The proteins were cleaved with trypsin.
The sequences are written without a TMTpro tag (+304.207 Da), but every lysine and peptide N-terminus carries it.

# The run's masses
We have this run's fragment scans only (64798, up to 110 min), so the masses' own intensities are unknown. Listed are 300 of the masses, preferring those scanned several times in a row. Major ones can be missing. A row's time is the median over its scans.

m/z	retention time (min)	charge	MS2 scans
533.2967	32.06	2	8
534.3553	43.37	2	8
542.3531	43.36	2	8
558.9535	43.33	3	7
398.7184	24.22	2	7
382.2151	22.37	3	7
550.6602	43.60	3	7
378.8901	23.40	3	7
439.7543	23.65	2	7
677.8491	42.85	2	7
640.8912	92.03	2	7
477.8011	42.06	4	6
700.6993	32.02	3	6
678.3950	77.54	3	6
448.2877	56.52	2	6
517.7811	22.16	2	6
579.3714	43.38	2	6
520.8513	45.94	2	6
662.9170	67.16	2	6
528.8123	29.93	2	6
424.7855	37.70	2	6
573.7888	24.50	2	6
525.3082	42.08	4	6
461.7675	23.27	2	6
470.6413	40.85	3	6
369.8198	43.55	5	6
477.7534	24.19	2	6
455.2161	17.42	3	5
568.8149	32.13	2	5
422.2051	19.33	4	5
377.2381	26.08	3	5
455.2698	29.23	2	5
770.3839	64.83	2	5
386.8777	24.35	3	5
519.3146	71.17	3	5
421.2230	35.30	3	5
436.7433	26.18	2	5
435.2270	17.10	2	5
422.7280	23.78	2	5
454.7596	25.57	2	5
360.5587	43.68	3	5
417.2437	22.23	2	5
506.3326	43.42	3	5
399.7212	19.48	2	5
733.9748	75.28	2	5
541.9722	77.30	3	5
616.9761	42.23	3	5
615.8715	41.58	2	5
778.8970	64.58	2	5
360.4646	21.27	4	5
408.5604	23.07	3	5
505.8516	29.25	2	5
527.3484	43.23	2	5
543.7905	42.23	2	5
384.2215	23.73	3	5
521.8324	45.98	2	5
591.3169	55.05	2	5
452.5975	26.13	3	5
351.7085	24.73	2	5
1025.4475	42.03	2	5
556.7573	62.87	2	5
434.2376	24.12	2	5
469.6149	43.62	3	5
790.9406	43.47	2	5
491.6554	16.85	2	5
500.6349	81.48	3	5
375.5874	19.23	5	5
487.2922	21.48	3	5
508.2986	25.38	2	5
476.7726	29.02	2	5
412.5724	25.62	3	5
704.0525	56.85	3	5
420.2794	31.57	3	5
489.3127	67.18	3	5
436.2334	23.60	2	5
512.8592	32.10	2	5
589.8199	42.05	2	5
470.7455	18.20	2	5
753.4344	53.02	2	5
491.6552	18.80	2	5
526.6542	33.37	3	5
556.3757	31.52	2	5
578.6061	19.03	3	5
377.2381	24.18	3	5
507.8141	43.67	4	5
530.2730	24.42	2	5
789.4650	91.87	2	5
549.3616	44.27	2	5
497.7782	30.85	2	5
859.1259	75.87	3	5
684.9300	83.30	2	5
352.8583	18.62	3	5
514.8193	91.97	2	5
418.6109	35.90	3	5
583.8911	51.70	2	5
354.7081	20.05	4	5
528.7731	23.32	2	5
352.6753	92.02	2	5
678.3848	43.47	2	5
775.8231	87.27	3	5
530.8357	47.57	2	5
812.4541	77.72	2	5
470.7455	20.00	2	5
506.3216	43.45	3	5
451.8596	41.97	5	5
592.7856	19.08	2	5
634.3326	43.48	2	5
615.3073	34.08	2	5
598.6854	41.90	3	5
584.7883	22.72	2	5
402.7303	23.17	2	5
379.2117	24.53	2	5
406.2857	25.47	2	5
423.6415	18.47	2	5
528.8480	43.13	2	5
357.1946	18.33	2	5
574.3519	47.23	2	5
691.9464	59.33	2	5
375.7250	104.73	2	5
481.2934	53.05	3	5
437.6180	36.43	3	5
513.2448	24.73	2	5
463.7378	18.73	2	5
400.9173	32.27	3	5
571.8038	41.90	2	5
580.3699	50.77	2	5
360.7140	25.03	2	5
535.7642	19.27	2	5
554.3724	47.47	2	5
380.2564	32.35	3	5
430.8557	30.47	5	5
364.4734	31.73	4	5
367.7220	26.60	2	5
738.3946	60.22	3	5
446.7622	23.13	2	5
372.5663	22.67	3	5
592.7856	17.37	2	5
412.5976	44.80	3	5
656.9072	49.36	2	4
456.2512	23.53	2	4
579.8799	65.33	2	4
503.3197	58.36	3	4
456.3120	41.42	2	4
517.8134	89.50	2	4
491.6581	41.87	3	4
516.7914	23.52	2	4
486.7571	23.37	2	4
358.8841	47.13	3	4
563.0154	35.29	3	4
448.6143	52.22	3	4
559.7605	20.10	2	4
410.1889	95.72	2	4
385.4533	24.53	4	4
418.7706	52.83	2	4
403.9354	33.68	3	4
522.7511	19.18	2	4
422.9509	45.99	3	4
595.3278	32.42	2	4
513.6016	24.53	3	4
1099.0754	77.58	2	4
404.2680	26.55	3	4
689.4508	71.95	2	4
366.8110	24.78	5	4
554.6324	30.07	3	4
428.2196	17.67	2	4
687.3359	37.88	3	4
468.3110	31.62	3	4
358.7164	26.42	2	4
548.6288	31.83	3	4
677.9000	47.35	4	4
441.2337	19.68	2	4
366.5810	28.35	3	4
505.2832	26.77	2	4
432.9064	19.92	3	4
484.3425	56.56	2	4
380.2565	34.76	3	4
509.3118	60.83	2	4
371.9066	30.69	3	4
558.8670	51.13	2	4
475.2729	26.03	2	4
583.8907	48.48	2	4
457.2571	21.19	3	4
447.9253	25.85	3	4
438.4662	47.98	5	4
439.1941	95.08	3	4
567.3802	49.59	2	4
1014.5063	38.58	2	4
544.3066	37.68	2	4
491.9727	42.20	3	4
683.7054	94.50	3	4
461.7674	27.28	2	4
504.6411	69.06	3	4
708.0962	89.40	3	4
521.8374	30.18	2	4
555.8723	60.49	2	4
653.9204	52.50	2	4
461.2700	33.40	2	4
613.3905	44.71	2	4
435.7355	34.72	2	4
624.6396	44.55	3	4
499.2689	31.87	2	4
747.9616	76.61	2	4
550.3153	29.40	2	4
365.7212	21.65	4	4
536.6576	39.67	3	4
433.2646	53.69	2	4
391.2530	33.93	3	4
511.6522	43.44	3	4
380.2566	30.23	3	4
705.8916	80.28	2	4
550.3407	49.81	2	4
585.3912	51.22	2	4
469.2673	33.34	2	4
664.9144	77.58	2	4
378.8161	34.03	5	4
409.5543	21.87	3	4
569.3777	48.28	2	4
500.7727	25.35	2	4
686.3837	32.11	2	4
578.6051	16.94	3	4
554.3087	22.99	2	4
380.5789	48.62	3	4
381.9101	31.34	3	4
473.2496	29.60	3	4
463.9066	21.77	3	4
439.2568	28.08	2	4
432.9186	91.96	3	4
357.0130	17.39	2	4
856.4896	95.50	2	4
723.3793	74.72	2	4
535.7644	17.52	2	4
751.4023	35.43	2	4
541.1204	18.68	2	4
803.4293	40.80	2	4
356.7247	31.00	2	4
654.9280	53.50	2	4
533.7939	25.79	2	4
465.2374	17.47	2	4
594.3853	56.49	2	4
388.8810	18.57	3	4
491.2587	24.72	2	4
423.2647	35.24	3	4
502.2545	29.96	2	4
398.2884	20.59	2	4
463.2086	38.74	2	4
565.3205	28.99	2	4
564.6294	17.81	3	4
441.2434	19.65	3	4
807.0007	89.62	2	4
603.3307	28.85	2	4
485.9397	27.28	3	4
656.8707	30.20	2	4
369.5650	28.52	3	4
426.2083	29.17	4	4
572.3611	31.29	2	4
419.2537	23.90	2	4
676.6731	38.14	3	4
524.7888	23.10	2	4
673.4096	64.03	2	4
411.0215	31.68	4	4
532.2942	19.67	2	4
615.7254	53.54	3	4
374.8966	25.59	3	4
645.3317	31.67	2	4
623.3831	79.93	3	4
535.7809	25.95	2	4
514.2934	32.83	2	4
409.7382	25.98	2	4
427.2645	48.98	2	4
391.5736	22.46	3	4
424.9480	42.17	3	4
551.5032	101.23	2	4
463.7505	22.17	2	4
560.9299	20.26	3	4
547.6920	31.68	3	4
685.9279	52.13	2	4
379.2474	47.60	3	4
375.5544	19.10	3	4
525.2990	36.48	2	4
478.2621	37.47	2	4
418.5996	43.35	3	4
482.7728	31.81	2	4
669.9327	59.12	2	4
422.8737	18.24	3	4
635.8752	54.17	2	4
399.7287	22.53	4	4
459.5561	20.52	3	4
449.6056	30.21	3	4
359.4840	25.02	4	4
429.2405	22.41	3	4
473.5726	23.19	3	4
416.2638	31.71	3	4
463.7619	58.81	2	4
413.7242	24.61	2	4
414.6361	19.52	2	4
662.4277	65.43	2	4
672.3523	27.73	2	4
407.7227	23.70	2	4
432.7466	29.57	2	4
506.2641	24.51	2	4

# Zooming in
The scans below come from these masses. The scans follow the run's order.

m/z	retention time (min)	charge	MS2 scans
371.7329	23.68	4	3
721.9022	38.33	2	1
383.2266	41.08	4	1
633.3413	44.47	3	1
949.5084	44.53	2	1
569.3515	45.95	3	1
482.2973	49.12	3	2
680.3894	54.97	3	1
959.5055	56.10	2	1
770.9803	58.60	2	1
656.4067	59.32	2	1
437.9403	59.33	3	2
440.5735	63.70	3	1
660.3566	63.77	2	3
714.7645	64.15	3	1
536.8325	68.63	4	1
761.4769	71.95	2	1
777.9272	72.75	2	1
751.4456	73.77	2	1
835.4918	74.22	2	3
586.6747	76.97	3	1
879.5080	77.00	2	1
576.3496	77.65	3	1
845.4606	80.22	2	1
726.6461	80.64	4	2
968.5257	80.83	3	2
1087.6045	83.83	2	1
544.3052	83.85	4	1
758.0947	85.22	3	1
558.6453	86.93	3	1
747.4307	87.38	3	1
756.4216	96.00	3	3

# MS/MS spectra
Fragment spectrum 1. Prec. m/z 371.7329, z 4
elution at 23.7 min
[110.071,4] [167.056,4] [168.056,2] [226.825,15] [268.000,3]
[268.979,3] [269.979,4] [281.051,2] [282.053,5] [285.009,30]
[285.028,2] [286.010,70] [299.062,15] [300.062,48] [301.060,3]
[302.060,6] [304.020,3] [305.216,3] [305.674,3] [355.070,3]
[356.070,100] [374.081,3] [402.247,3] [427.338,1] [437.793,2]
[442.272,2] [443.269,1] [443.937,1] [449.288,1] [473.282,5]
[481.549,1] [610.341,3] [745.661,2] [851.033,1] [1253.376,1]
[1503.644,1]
Best match: HKHANLR
Posterior probability: 90%
Peaks accounted for: 402.247 is y3 | 473.282 is y4 | 610.341 is y5 | 305.674 is y5(2+) | 442.272 is b1 | 437.793 is b2(2+) | 110.071 is Imm-H | 305.216 is tag ion

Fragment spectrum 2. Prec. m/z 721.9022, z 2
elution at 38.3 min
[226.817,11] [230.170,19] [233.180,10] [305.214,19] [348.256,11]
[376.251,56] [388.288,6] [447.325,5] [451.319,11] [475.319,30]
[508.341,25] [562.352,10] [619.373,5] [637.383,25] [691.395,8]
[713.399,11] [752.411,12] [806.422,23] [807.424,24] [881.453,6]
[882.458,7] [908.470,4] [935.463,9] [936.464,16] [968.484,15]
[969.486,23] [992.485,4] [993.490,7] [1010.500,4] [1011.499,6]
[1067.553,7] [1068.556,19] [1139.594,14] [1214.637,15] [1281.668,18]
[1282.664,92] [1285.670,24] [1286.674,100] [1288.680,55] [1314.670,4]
Best match: AVSEDEGK
Posterior probability: 99%
Peaks accounted for: 451.319 is y1 | 508.341 is y2 | 637.383 is y3 | 752.411 is y4 | 881.453 is y5 | 968.484 is y6 | 1067.553 is y7 | 376.251 is b1 | 475.319 is b2 | 562.352 is b3 | 691.395 is b4 | 806.422 is b5 | 935.463 is b6 | 992.485 is b7 | 619.373 is y3-18 | 348.256 is a1 | 447.325 is a2 | 305.214 is tag ion | 807.424 is b5+i

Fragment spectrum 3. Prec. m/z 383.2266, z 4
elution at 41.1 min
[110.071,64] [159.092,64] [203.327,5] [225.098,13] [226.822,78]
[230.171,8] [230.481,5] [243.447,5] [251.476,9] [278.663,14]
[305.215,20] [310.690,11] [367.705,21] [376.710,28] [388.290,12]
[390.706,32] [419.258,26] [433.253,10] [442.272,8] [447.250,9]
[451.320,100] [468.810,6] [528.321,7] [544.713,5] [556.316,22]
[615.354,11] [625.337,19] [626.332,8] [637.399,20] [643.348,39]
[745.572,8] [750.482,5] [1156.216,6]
Best match: NHSHLWK
Posterior probability: 99%
Peaks accounted for: 451.320 is y1 | 637.399 is y2 | 750.482 is y3 | 419.258 is b1 | 556.316 is b2 | 278.663 is b2(2+) | 643.348 is b3 | 390.706 is b4(2+) | 447.250 is b5(2+) | 310.690 is y2-17(2+) | 625.337 is b3-18 | 528.321 is a2 | 615.354 is a3 | 225.098 is internal HS | 110.071 is Imm-H | 159.092 is Imm-W | 305.215 is tag ion

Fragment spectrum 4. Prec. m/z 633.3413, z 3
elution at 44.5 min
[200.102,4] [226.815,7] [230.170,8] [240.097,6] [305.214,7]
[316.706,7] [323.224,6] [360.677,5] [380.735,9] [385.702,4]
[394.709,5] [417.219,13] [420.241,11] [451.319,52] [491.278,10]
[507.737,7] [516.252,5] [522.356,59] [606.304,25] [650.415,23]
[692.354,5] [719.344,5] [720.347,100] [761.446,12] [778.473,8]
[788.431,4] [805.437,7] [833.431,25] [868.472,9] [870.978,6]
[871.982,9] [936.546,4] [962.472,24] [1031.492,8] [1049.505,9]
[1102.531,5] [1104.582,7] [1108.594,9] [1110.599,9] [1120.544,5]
Best match: DADNLESAQQAK
Posterior probability: 99%
Peaks accounted for: 451.319 is y1 | 522.356 is y2 | 650.415 is y3 | 778.473 is y4 | 936.546 is y6 | 420.241 is b1 | 491.278 is b2 | 606.304 is b3 | 720.347 is b4 | 833.431 is b5 | 962.472 is b6 | 1049.505 is b7 | 1120.544 is b8 | 761.446 is y4-17 | 1031.492 is b7-18 | 1102.531 is b8-18 | 692.354 is a4 | 805.437 is a5 | 200.102 is internal AQ | 305.214 is tag ion

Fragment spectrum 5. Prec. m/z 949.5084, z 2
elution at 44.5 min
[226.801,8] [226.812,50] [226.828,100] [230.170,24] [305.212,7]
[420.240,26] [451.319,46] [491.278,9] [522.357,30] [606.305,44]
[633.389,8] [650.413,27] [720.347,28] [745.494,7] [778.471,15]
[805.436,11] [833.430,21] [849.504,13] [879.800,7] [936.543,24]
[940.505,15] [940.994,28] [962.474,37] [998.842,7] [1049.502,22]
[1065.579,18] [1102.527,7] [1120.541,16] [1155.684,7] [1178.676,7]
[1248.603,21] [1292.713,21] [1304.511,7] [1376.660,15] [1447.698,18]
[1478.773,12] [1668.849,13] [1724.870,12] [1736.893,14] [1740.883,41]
Same neutral mass as scan 4, in a different charge state and at about the same time. The peaks in common include that scan's b6, b7, b8, y1, y2, y3, y4 and y6.
Best match: DADNLESAQQAK
Posterior probability: 99%
Peaks accounted for: 451.319 is y1 | 522.357 is y2 | 650.413 is y3 | 778.471 is y4 | 849.504 is y5 | 936.543 is y6 | 1065.579 is y7 | 1178.676 is y8 | 1292.713 is y9 | 1478.773 is y11 | 420.240 is b1 | 491.278 is b2 | 606.305 is b3 | 720.347 is b4 | 833.430 is b5 | 962.474 is b6 | 1049.502 is b7 | 1120.541 is b8 | 1248.603 is b9 | 1376.660 is b10 | 1447.698 is b11 | 633.389 is y3-17 | 1102.527 is b8-18 | 805.436 is a5 | 940.505 is prec-18(2+) | 940.994 is prec-17(2+) | 305.212 is tag ion

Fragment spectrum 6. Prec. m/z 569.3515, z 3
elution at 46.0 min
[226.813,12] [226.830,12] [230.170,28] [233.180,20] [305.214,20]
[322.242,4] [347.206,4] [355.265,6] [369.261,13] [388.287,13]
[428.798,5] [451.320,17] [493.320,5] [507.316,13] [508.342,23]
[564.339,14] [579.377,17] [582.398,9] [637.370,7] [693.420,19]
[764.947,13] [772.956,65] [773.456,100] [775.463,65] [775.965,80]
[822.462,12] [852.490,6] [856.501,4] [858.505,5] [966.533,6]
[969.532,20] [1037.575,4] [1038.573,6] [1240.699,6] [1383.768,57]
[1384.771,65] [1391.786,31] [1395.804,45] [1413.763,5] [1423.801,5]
Best match: KFENAGK
Posterior probability: 99%
Peaks accounted for: 451.320 is y1 | 508.342 is y2 | 579.377 is y3 | 693.420 is y4 | 822.462 is y5 | 969.532 is y6 | 369.261 is b1(2+) | 507.316 is b3(2+) | 564.339 is b4(2+) | 305.214 is tag ion

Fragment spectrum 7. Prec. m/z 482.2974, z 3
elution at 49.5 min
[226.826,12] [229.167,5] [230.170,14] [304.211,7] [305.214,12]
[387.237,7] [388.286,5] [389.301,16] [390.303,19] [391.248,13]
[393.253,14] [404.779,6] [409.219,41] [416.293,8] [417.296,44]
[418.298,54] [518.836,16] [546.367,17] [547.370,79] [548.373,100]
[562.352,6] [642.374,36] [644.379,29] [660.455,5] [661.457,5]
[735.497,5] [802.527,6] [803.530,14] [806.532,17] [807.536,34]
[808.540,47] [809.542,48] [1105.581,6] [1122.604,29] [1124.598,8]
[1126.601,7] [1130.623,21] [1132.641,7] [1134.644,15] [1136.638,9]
Best match: KAIDSFR
Posterior probability: 90%
Peaks accounted for: 409.219 is y3 | 404.779 is b2(2+) | 518.836 is b4(2+) | 562.352 is b5(2+) | 305.214 is tag ion

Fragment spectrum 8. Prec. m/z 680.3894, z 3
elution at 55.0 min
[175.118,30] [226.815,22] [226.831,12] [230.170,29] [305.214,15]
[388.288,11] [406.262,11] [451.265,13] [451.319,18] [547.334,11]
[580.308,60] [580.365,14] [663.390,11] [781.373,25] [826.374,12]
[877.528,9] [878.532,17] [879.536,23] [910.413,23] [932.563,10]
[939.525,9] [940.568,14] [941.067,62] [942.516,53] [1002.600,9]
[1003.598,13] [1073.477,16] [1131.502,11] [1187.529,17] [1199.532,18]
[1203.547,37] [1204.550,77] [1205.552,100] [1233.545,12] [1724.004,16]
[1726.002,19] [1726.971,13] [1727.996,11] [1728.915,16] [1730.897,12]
Best match: ALMNPDKVSQATR
Posterior probability: 60%
Next best: other - 40%
Peaks accounted for: 175.118 is y1 | 547.334 is y7(2+) | 305.214 is tag ion
Apparently also in the isolation window: TEMDEYIR [z=2] - 451.265 is y3 | 580.308 is y4 | 781.373 is b4 | 826.374 is y6 | 910.413 is b5 | 1073.477 is b6

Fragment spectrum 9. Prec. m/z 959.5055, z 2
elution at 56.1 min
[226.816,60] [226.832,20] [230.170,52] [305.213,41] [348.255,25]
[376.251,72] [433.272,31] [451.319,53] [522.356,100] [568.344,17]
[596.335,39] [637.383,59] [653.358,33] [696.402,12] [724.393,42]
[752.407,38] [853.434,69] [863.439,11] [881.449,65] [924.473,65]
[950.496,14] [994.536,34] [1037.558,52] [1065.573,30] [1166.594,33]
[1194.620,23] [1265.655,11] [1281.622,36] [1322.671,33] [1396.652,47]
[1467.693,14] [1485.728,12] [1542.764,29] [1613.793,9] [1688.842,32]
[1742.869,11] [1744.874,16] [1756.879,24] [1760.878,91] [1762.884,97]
Best match: AGYGAEAIEDDAK
Posterior probability: 99%
Peaks accounted for: 451.319 is y1 | 522.356 is y2 | 637.383 is y3 | 752.407 is y4 | 881.449 is y5 | 994.536 is y6 | 1065.573 is y7 | 1194.620 is y8 | 1265.655 is y9 | 1322.671 is y10 | 1485.728 is y11 | 1542.764 is y12 | 376.251 is b1 | 433.272 is b2 | 596.335 is b3 | 653.358 is b4 | 724.393 is b5 | 853.434 is b6 | 924.473 is b7 | 1037.558 is b8 | 1166.594 is b9 | 1281.622 is b10 | 1396.652 is b11 | 1467.693 is b12 | 863.439 is y5-18 | 348.255 is a1 | 568.344 is a3 | 696.402 is a5 | 950.496 is prec-18(2+) | 305.213 is tag ion

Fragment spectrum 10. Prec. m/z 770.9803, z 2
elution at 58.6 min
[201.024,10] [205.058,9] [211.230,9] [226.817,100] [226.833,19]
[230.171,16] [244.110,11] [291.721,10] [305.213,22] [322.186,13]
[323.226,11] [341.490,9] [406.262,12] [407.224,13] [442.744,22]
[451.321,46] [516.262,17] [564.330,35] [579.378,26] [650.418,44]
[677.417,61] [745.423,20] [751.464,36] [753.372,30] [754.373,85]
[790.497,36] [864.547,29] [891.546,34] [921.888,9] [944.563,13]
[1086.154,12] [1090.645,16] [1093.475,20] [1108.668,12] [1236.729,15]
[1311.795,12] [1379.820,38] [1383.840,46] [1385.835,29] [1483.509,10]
Best match: TSALLTAQK
Posterior probability: 99%
Peaks accounted for: 451.321 is y1 | 579.378 is y2 | 650.418 is y3 | 751.464 is y4 | 864.547 is y5 | 406.262 is b1 | 564.330 is b3 | 677.417 is b4 | 790.497 is b5 | 891.546 is b6 | 1090.645 is b8 | 305.213 is tag ion

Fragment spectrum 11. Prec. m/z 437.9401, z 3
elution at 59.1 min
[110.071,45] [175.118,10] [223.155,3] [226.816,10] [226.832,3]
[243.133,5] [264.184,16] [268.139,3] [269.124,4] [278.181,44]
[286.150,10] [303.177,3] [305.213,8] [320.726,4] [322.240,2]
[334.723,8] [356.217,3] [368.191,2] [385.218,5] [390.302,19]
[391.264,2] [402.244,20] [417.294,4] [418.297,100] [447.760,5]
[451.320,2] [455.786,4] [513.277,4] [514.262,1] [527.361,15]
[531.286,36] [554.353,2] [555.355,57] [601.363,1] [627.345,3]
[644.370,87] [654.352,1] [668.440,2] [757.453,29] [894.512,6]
Best match: LHILEVQR
Posterior probability: 99%
Peaks accounted for: 175.118 is y1 | 303.177 is y2 | 402.244 is y3 | 531.286 is y4 | 644.370 is y5 | 757.453 is y6 | 894.512 is y7 | 447.760 is y7(2+) | 418.297 is b1 | 555.355 is b2 | 278.181 is b2(2+) | 668.440 is b3 | 334.723 is b3(2+) | 391.264 is b4(2+) | 455.786 is b5(2+) | 286.150 is y2-17 | 385.218 is y3-17 | 513.277 is y4-18 | 514.262 is y4-17 | 627.345 is y5-17 | 390.302 is a1 | 527.361 is a2 | 243.133 is internal LE | 356.217 is internal ILE | 110.071 is Imm-H | 305.213 is tag ion

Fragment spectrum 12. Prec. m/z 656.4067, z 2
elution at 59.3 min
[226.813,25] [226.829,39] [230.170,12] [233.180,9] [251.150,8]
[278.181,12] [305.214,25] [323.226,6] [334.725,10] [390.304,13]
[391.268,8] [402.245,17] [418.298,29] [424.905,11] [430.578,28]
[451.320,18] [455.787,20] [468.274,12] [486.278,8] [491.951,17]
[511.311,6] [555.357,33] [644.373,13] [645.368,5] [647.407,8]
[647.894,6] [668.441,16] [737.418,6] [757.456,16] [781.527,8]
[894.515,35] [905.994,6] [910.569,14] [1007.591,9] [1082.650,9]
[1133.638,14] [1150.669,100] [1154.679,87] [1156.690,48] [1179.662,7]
The same neutral mass as scan 11, in a different charge state and at about the same time. Shared peaks include scan 11's b2, b3, b4(2+), b5(2+), y3, y5, y6 and y7.
Best match: LHILEVQR
Posterior probability: 99%
Peaks accounted for: 402.245 is y3 | 644.373 is y5 | 757.456 is y6 | 894.515 is y7 | 418.298 is b1 | 555.357 is b2 | 668.441 is b3 | 781.527 is b4 | 391.268 is b4(2+) | 910.569 is b5 | 455.787 is b5(2+) | 390.304 is a1 | 647.407 is prec-18(2+) | 647.894 is prec-17(2+) | 305.214 is tag ion

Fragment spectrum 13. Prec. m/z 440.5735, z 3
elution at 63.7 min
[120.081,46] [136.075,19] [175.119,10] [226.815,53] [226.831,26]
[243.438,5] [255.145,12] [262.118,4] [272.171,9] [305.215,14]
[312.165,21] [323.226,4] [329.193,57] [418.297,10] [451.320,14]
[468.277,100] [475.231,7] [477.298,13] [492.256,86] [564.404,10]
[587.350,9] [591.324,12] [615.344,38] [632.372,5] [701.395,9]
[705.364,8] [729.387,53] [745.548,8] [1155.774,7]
Best match: YFNVYGPR
Posterior probability: 99%
Peaks accounted for: 175.119 is y1 | 272.171 is y2 | 329.193 is y3 | 492.256 is y4 | 591.324 is y5 | 705.364 is y6 | 468.277 is b1 | 615.344 is b2 | 729.387 is b3 | 255.145 is y2-17 | 312.165 is y3-17 | 475.231 is y4-17 | 587.350 is a2 | 701.395 is a3 | 262.118 is internal FN | 120.081 is Imm-F | 136.075 is Imm-Y | 305.215 is tag ion

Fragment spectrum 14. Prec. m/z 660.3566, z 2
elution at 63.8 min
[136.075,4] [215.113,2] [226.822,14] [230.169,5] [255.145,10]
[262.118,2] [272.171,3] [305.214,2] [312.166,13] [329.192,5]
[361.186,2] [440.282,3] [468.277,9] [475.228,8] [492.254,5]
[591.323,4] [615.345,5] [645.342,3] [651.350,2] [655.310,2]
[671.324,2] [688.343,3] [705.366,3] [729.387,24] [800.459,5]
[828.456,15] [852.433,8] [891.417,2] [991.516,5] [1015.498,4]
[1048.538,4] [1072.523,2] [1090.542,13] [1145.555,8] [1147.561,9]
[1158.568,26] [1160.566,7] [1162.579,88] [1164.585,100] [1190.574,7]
Same neutral mass as scan 13, in a different charge state and at about the same time. Shared peaks include scan 13's b1, b2, b3, y2, y3, y4, y5 and y6.
Best match: YFNVYGPR
Posterior probability: 99%
Peaks accounted for: 272.171 is y2 | 329.192 is y3 | 492.254 is y4 | 591.323 is y5 | 705.366 is y6 | 852.433 is y7 | 468.277 is b1 | 615.345 is b2 | 729.387 is b3 | 828.456 is b4 | 991.516 is b5 | 1048.538 is b6 | 255.145 is y2-17 | 312.166 is y3-17 | 475.228 is y4-17 | 688.343 is y6-17 | 440.282 is a1 | 800.459 is a4 | 651.350 is prec-18(2+) | 361.186 is internal FNV | 136.075 is Imm-Y | 305.214 is tag ion

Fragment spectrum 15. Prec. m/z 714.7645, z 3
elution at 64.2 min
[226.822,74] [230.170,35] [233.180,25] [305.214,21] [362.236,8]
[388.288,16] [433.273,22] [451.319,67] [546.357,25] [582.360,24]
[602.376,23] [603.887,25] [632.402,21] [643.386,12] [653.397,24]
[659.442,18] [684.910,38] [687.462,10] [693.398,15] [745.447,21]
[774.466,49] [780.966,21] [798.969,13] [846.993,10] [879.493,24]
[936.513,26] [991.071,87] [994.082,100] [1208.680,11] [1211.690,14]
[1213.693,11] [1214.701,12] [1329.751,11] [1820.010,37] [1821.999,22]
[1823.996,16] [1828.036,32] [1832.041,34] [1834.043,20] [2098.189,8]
Best match: GALLDKGPEAMK
Posterior probability: 99%
Peaks accounted for: 451.319 is y1 | 582.360 is y2 | 653.397 is y3 | 879.493 is y5 | 936.513 is y6 | 684.910 is y7(2+) | 798.969 is y9(2+) | 362.236 is b1 | 433.273 is b2 | 546.357 is b3 | 659.442 is b4 | 774.466 is b5 | 603.887 is b6(2+) | 632.402 is b7(2+) | 745.447 is b9(2+) | 780.966 is b10(2+) | 846.993 is y10-17(2+) | 305.214 is tag ion

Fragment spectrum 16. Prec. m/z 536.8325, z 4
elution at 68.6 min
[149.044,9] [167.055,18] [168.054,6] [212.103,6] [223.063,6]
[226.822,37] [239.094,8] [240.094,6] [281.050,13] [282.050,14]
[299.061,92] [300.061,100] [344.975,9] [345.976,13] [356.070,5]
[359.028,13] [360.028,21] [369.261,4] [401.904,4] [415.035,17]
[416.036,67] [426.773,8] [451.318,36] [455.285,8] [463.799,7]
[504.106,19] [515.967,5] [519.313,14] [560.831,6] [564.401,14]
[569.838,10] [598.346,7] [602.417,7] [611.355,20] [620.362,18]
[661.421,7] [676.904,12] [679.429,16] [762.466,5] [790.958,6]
Best match: KDGQTTLLDLK
Posterior probability: 99%
Peaks accounted for: 451.318 is y1 | 564.401 is y2 | 679.429 is y3 | 369.261 is b1(2+) | 426.773 is b2(2+) | 455.285 is b3(2+) | 519.313 is b4(2+) | 569.838 is b5(2+) | 620.362 is b6(2+) | 676.904 is b7(2+) | 790.958 is b9(2+) | 661.421 is y3-18 | 560.831 is b5-18(2+) | 611.355 is b6-18(2+)

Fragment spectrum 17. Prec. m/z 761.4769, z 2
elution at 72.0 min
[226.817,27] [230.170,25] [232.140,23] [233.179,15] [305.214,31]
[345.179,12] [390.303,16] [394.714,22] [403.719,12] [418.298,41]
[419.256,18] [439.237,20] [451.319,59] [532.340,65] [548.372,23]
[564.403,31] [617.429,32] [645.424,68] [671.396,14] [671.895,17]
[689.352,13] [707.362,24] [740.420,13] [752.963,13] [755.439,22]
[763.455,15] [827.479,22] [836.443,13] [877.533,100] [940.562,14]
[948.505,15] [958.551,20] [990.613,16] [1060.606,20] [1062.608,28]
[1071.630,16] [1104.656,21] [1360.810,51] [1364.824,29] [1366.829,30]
Best match: LNLPSEIK
Posterior probability: 50%
Next best: LNIPSEIK - 50%
These differ only by I and L, which have the same mass.
Peaks accounted for (first sequence): 451.319 is y1 | 564.403 is y2 | 877.533 is y5 | 990.613 is y6 | 1104.656 is y7 | 418.298 is b1 | 532.340 is b2 | 645.424 is b3 | 958.551 is b6 | 1071.630 is b7 | 763.455 is y4-17 | 390.303 is a1 | 617.429 is a3 | 752.963 is prec-17(2+) | 305.214 is tag ion

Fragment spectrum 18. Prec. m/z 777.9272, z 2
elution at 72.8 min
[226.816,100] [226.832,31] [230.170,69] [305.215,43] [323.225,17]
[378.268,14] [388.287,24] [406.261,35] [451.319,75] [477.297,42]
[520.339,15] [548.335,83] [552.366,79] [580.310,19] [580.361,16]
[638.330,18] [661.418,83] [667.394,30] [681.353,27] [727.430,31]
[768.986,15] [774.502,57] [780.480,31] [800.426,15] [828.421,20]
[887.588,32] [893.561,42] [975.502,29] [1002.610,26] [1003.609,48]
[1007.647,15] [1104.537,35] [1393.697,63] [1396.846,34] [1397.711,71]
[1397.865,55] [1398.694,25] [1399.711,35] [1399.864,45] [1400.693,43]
Best match: GSMTFFEK
Posterior probability: 99%
Peaks accounted for: 451.319 is y1 | 580.361 is y2 | 727.430 is y3 | 580.310 is b3 | 681.353 is b4 | 828.421 is b5 | 975.502 is b6 | 1104.537 is b7 | 800.426 is a5 | 305.215 is tag ion
Apparently also in the isolation window: TAAILLDTK [z=2] - 477.297 is b2 | 548.335 is b3 | 552.366 is y2 | 661.418 is b4 | 667.394 is y3 | 774.502 is b5 | 780.480 is y4 | 887.588 is b6 | 893.561 is y5 | 1002.610 is b7

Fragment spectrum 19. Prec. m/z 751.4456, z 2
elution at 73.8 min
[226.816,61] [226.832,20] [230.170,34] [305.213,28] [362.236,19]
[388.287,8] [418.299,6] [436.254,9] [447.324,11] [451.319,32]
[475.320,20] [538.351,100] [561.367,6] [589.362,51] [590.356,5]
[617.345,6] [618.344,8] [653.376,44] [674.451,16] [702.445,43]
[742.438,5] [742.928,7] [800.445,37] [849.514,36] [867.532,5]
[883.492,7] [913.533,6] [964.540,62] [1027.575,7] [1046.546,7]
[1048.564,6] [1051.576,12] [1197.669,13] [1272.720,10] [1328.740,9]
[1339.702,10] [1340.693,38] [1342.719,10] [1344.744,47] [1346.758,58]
Best match: GLNIFN(+0.98)SK
Posterior probability: 99%
Peaks accounted for: 451.319 is y1 | 538.351 is y2 | 653.376 is y3 | 800.445 is y4 | 913.533 is y5 | 1027.575 is y6 | 362.236 is b1 | 475.320 is b2 | 589.362 is b3 | 702.445 is b4 | 849.514 is b5 | 964.540 is b6 | 1051.576 is b7 | 447.324 is a2 | 561.367 is a3 | 674.451 is a4 | 742.438 is prec-18(2+) | 742.928 is prec-17(2+) | 305.213 is tag ion

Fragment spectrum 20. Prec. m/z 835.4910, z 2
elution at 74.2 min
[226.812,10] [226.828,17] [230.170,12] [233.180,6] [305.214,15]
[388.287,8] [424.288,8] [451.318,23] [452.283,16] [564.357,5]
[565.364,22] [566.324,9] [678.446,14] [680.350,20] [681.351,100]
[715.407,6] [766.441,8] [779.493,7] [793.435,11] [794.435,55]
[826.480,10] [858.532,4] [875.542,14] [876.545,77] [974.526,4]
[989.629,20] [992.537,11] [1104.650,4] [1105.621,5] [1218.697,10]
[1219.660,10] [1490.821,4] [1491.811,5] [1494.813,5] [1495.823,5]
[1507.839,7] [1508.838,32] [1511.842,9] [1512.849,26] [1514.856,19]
Best match: FNDLPTLNK
Posterior probability: 99%
Peaks accounted for: 451.318 is y1 | 565.364 is y2 | 678.446 is y3 | 779.493 is y4 | 876.545 is y5 | 989.629 is y6 | 1104.650 is y7 | 1218.697 is y8 | 452.283 is b1 | 566.324 is b2 | 681.351 is b3 | 794.435 is b4 | 992.537 is b6 | 1105.621 is b7 | 1219.660 is b8 | 858.532 is y5-18 | 974.526 is b6-18 | 424.288 is a1 | 766.441 is a4 | 826.480 is prec-18(2+) | 305.214 is tag ion

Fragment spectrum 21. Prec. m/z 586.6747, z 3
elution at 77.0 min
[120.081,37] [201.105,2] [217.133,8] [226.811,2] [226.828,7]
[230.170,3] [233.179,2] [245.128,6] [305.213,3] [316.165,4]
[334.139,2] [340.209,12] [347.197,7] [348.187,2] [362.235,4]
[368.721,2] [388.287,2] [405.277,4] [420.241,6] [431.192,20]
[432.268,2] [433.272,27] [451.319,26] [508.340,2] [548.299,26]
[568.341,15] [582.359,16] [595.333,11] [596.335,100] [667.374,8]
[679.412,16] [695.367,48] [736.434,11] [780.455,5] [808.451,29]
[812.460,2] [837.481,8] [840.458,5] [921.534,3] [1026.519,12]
Best match: DQFLITGPMK
Posterior probability: 99%
Peaks accounted for: 451.319 is y1 | 582.359 is y2 | 679.412 is y3 | 340.209 is y3(2+) | 736.434 is y4 | 368.721 is y4(2+) | 837.481 is y5 | 420.241 is b1 | 548.299 is b2 | 695.367 is b3 | 808.451 is b4 | 921.534 is b5 | 667.374 is a3 | 780.455 is a4 | 120.081 is Imm-F | 305.213 is tag ion

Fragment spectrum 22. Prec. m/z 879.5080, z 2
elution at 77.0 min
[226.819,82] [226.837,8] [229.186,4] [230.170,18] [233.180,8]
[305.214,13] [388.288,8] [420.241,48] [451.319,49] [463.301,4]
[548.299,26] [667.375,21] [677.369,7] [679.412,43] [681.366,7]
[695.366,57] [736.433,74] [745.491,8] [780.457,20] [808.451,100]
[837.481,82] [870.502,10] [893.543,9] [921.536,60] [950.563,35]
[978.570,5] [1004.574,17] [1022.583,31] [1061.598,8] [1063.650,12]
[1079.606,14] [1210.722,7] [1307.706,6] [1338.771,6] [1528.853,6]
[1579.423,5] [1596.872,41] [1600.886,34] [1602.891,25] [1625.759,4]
Same neutral mass as scan 21, in a different charge state and at about the same time. Shared peaks include scan 21's b2, b3, b4, b5, y1, y3, y4 and y5.
Best match: DQFLITGPMK
Posterior probability: 99%
Peaks accounted for: 451.319 is y1 | 679.412 is y3 | 736.433 is y4 | 837.481 is y5 | 950.563 is y6 | 1063.650 is y7 | 1210.722 is y8 | 1338.771 is y9 | 420.241 is b1 | 548.299 is b2 | 695.366 is b3 | 808.451 is b4 | 921.536 is b5 | 1022.583 is b6 | 1079.606 is b7 | 1307.706 is b9 | 1004.574 is b6-18 | 1061.598 is b7-18 | 667.375 is a3 | 780.457 is a4 | 893.543 is a5 | 870.502 is prec-18(2+) | 305.214 is tag ion

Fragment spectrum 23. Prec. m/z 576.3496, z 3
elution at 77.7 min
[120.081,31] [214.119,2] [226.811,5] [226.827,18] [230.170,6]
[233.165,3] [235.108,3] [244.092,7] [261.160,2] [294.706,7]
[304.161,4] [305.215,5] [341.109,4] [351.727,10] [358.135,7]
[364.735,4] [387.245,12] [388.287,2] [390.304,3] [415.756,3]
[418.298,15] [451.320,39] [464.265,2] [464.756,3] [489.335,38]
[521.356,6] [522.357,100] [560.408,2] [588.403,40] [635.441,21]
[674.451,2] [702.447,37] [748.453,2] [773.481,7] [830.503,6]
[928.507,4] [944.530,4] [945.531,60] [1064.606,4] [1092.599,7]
Best match: LAVNAGDFIAK
Posterior probability: 99%
Peaks accounted for: 451.320 is y1 | 522.357 is y2 | 635.441 is y3 | 418.298 is b1 | 489.335 is b2 | 588.403 is b3 | 702.447 is b4 | 773.481 is b5 | 830.503 is b6 | 945.531 is b7 | 1092.599 is b8 | 928.507 is b7-17 | 390.304 is a1 | 560.408 is a3 | 674.451 is a4 | 1064.606 is a8 | 214.119 is internal VN | 233.165 is internal FI-28 | 244.092 is internal AGD | 261.160 is internal FI | 358.135 is internal NAGD | 120.081 is Imm-F | 305.215 is tag ion

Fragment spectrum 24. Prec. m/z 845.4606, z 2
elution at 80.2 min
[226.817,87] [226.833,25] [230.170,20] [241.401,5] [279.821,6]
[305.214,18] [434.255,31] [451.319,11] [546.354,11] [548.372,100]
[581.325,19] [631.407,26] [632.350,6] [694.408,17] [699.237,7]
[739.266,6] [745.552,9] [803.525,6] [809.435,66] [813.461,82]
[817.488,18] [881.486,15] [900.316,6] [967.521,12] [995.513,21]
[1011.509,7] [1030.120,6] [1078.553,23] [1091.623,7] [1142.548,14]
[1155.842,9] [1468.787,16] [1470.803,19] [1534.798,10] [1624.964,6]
Best match: EFLDWM(+15.99)PK
Posterior probability: 99%
Peaks accounted for: 451.319 is y1 | 548.372 is y2 | 881.486 is y4 | 434.255 is b1 | 581.325 is b2 | 694.408 is b3 | 809.435 is b4 | 995.513 is b5 | 1142.548 is b6 | 631.407 is y3-64 | 817.488 is y4-64 | 1078.553 is b6-64 | 967.521 is a5 | 813.461 is prec-64(2+) | 305.214 is tag ion

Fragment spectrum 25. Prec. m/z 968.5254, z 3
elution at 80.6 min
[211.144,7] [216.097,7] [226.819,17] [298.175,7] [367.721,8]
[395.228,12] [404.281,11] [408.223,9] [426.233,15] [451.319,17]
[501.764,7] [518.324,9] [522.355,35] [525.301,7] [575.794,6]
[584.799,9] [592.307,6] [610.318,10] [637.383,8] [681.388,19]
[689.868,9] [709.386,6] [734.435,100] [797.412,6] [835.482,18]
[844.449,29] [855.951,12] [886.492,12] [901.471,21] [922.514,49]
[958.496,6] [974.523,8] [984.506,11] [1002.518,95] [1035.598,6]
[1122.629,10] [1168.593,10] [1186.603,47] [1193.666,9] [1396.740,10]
Best match: VNYYGTPSPLSQVASISTPDAK
Posterior probability: 99%
Peaks accounted for: 451.319 is y1 | 522.355 is y2 | 637.383 is y3 | 734.435 is y4 | 367.721 is y4(2+) | 835.482 is y5 | 922.514 is y6 | 1035.598 is y7 | 1122.629 is y8 | 1193.666 is y9 | 404.281 is b1 | 518.324 is b2 | 681.388 is b3 | 844.449 is b4 | 901.471 is b5 | 1002.518 is b6 | 1186.603 is b8 | 1396.740 is b10 | 984.506 is b6-18 | 1168.593 is b8-18 | 974.523 is a6 | 211.144 is internal PL | 216.097 is internal SQ | 298.175 is internal SPL | 395.228 is internal PSPL | 426.233 is internal PLSQ | 525.301 is internal PLSQV | 610.318 is internal PSPLSQ

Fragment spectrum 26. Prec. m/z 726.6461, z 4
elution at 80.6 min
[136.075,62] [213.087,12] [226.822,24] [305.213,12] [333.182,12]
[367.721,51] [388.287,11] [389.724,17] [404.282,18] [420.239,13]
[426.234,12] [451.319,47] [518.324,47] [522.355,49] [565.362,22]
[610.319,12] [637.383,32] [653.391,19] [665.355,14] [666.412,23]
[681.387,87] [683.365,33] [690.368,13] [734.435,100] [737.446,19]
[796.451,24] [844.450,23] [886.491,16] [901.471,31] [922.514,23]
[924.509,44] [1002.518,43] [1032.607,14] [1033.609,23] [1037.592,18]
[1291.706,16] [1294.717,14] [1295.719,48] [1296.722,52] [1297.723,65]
The same neutral mass as scan 25, in a different charge state and at about the same time. The peaks in common include scan 25's b5, b6, y1, y2, y3, y4, y4(2+) and y6.
Best match: VNYYGTPSPLSQVASISTPDAK
Posterior probability: 99%
Peaks accounted for: 451.319 is y1 | 522.355 is y2 | 637.383 is y3 | 734.435 is y4 | 367.721 is y4(2+) | 922.514 is y6 | 404.282 is b1 | 518.324 is b2 | 681.387 is b3 | 844.450 is b4 | 901.471 is b5 | 1002.518 is b6 | 653.391 is a3 | 213.087 is internal PD | 426.234 is internal PLSQ | 610.319 is internal PSPLSQ | 136.075 is Imm-Y | 305.213 is tag ion
Apparently also in the isolation window: NYTIQIFQEATNK [z=3] - 565.362 is y2 | 666.412 is y3 | 683.365 is b3 | 737.446 is y4 | 796.451 is b4 | 924.509 is b5 | 1037.592 is b6

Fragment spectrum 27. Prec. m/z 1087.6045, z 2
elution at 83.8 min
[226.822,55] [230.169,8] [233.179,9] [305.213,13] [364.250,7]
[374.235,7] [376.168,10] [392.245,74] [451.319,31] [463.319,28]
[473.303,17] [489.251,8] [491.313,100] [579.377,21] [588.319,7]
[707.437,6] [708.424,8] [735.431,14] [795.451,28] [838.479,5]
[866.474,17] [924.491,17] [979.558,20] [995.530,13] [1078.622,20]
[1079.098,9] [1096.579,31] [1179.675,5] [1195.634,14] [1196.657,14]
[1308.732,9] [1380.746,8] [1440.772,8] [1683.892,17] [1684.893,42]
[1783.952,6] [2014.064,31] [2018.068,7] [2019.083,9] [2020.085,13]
Best match: SVPFMLVTAESEQK
Posterior probability: 99%
Peaks accounted for: 451.319 is y1 | 579.377 is y2 | 708.424 is y3 | 795.451 is y4 | 924.491 is y5 | 995.530 is y6 | 1096.579 is y7 | 1195.634 is y8 | 1308.732 is y9 | 1683.892 is y12 | 392.245 is b1 | 491.313 is b2 | 735.431 is b4 | 866.474 is b5 | 979.558 is b6 | 1078.622 is b7 | 1179.675 is b8 | 473.303 is b2-18 | 364.250 is a1 | 463.319 is a2 | 707.437 is a4 | 838.479 is a5 | 1079.098 is prec-17(2+) | 376.168 is internal PFM | 489.251 is internal PFML | 588.319 is internal PFMLV | 305.213 is tag ion

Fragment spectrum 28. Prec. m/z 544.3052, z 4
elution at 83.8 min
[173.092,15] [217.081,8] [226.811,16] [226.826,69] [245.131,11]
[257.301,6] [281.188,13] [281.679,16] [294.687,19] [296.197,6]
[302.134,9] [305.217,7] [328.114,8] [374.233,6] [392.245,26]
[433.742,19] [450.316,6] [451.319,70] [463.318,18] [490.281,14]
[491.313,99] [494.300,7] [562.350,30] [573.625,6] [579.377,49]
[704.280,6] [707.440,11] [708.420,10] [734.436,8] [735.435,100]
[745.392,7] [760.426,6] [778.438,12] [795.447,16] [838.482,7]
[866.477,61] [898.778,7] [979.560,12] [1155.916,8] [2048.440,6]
The same neutral mass as scan 27, at another charge and at about the same time. Shared peaks include scan 27's b2, b4, b5, b6, y1, y2, y3 and y4.
Best match: SVPFMLVTAESEQK
Posterior probability: 99%
Peaks accounted for: 451.319 is y1 | 579.377 is y2 | 708.420 is y3 | 795.447 is y4 | 392.245 is b1 | 491.313 is b2 | 735.435 is b4 | 866.477 is b5 | 979.560 is b6 | 562.350 is y2-17 | 281.679 is y2-17(2+) | 463.318 is a2 | 707.440 is a4 | 838.482 is a5 | 173.092 is internal TA | 217.081 is internal ES | 245.131 is internal ML | 302.134 is internal TAE

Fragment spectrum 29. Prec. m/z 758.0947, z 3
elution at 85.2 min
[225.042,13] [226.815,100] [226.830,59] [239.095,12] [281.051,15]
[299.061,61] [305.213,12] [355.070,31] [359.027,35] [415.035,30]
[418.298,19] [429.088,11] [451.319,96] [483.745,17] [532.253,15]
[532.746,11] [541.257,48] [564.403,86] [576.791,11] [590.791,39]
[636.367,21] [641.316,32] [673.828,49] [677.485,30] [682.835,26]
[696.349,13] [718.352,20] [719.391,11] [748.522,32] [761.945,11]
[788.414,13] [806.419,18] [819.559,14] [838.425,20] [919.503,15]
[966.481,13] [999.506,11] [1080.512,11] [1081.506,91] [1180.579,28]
Best match: LW(+31.99)SDQDVTTAAALLK
Posterior probability: 90%
Peaks accounted for: 451.319 is y1 | 564.403 is y2 | 677.485 is y3 | 748.522 is y4 | 819.559 is y5 | 418.298 is b1 | 636.367 is b2 | 838.425 is b4 | 966.481 is b5 | 1081.506 is b6 | 1180.579 is b7 | 305.213 is tag ion

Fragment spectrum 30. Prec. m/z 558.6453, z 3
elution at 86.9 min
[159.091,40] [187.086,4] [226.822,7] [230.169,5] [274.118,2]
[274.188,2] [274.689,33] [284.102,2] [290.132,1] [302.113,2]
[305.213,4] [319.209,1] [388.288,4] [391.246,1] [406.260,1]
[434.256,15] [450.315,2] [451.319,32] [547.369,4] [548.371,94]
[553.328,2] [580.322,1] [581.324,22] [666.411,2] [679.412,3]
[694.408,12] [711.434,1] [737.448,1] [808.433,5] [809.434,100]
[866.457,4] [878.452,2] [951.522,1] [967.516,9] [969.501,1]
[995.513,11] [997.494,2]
Compared with scan 24, the neutral mass is about 15.99 Da lighter. Shared peaks include scan 24's b1, b2, b3, b4, b5, y1 and y2.
Best match: EFLDWMPK
Posterior probability: 99%
Peaks accounted for: 451.319 is y1 | 548.371 is y2 | 274.689 is y2(2+) | 679.412 is y3 | 434.256 is b1 | 581.324 is b2 | 694.408 is b3 | 809.434 is b4 | 995.513 is b5 | 406.260 is a1 | 553.328 is a2 | 666.411 is a3 | 967.516 is a5 | 274.118 is internal DW-28 | 302.113 is internal DW | 159.091 is Imm-W | 305.213 is tag ion

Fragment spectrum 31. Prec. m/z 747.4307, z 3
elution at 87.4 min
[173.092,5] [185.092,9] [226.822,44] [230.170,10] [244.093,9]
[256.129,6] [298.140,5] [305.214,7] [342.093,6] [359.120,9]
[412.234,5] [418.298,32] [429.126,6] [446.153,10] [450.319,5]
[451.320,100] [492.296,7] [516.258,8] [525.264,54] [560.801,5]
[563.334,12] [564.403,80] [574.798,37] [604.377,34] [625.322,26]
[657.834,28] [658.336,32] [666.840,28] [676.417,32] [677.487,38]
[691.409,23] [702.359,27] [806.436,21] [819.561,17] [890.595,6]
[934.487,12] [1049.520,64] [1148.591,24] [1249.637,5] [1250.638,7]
Relative to scan 29, this peptide measures about 31.99 Da lighter. Shared peaks include that scan's b1, y1, y2, y3 and y5. Moved by the same mass: scan 29's b2 to 604.377, b4 to 806.436, b5 to 934.487, b6 to 1049.520, b7 to 1148.591.
Best match: LWSDQDVTTAAALLK
Posterior probability: 99%
Peaks accounted for: 451.320 is y1 | 564.403 is y2 | 677.487 is y3 | 819.561 is y5 | 890.595 is y6 | 418.298 is b1 | 604.377 is b2 | 691.409 is b3 | 806.436 is b4 | 934.487 is b5 | 1049.520 is b6 | 1148.591 is b7 | 1249.637 is b8 | 173.092 is internal TA | 244.093 is internal DQ | 359.120 is internal DQD | 446.153 is internal SDQD | 305.214 is tag ion | 1250.638 is b8+i

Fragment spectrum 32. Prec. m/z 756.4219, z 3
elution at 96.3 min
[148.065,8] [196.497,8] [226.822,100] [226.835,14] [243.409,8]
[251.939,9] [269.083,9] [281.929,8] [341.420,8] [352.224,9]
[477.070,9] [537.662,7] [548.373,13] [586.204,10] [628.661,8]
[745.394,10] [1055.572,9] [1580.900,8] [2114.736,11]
Best match: not identified

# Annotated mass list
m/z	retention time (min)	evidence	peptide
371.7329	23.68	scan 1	HKHANLR
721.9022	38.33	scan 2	AVSEDEGK
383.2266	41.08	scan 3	NHSHLWK
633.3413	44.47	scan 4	DADNLESAQQAK
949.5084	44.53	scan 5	DADNLESAQQAK
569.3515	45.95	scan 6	KFENAGK
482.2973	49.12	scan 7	KAIDSFR
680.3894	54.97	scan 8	ALMNPDKVSQATR (uncertain)
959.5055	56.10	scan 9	AGYGAEAIEDDAK
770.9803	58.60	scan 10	TSALLTAQK
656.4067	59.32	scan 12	LHILEVQR
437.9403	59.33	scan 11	LHILEVQR
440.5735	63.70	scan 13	YFNVYGPR
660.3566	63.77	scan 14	YFNVYGPR
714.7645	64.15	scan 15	GALLDKGPEAMK
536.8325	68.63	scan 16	KDGQTTLLDLK
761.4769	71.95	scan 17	LNLPSEIK (I or L uncertain)
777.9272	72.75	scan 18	GSMTFFEK
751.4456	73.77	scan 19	GLNIFN(+0.98)SK
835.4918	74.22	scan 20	FNDLPTLNK
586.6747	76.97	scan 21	DQFLITGPMK
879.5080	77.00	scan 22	DQFLITGPMK
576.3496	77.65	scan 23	LAVNAGDFIAK
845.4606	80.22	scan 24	EFLDWM(+15.99)PK
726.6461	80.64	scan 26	VNYYGTPSPLSQVASISTPDAK
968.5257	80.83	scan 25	VNYYGTPSPLSQVASISTPDAK
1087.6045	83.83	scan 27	SVPFMLVTAESEQK
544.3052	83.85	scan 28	SVPFMLVTAESEQK
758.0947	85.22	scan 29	LW(+31.99)SDQDVTTAAALLK
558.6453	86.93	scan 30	EFLDWMPK
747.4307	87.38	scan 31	LWSDQDVTTAAALLK
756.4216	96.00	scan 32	unassigned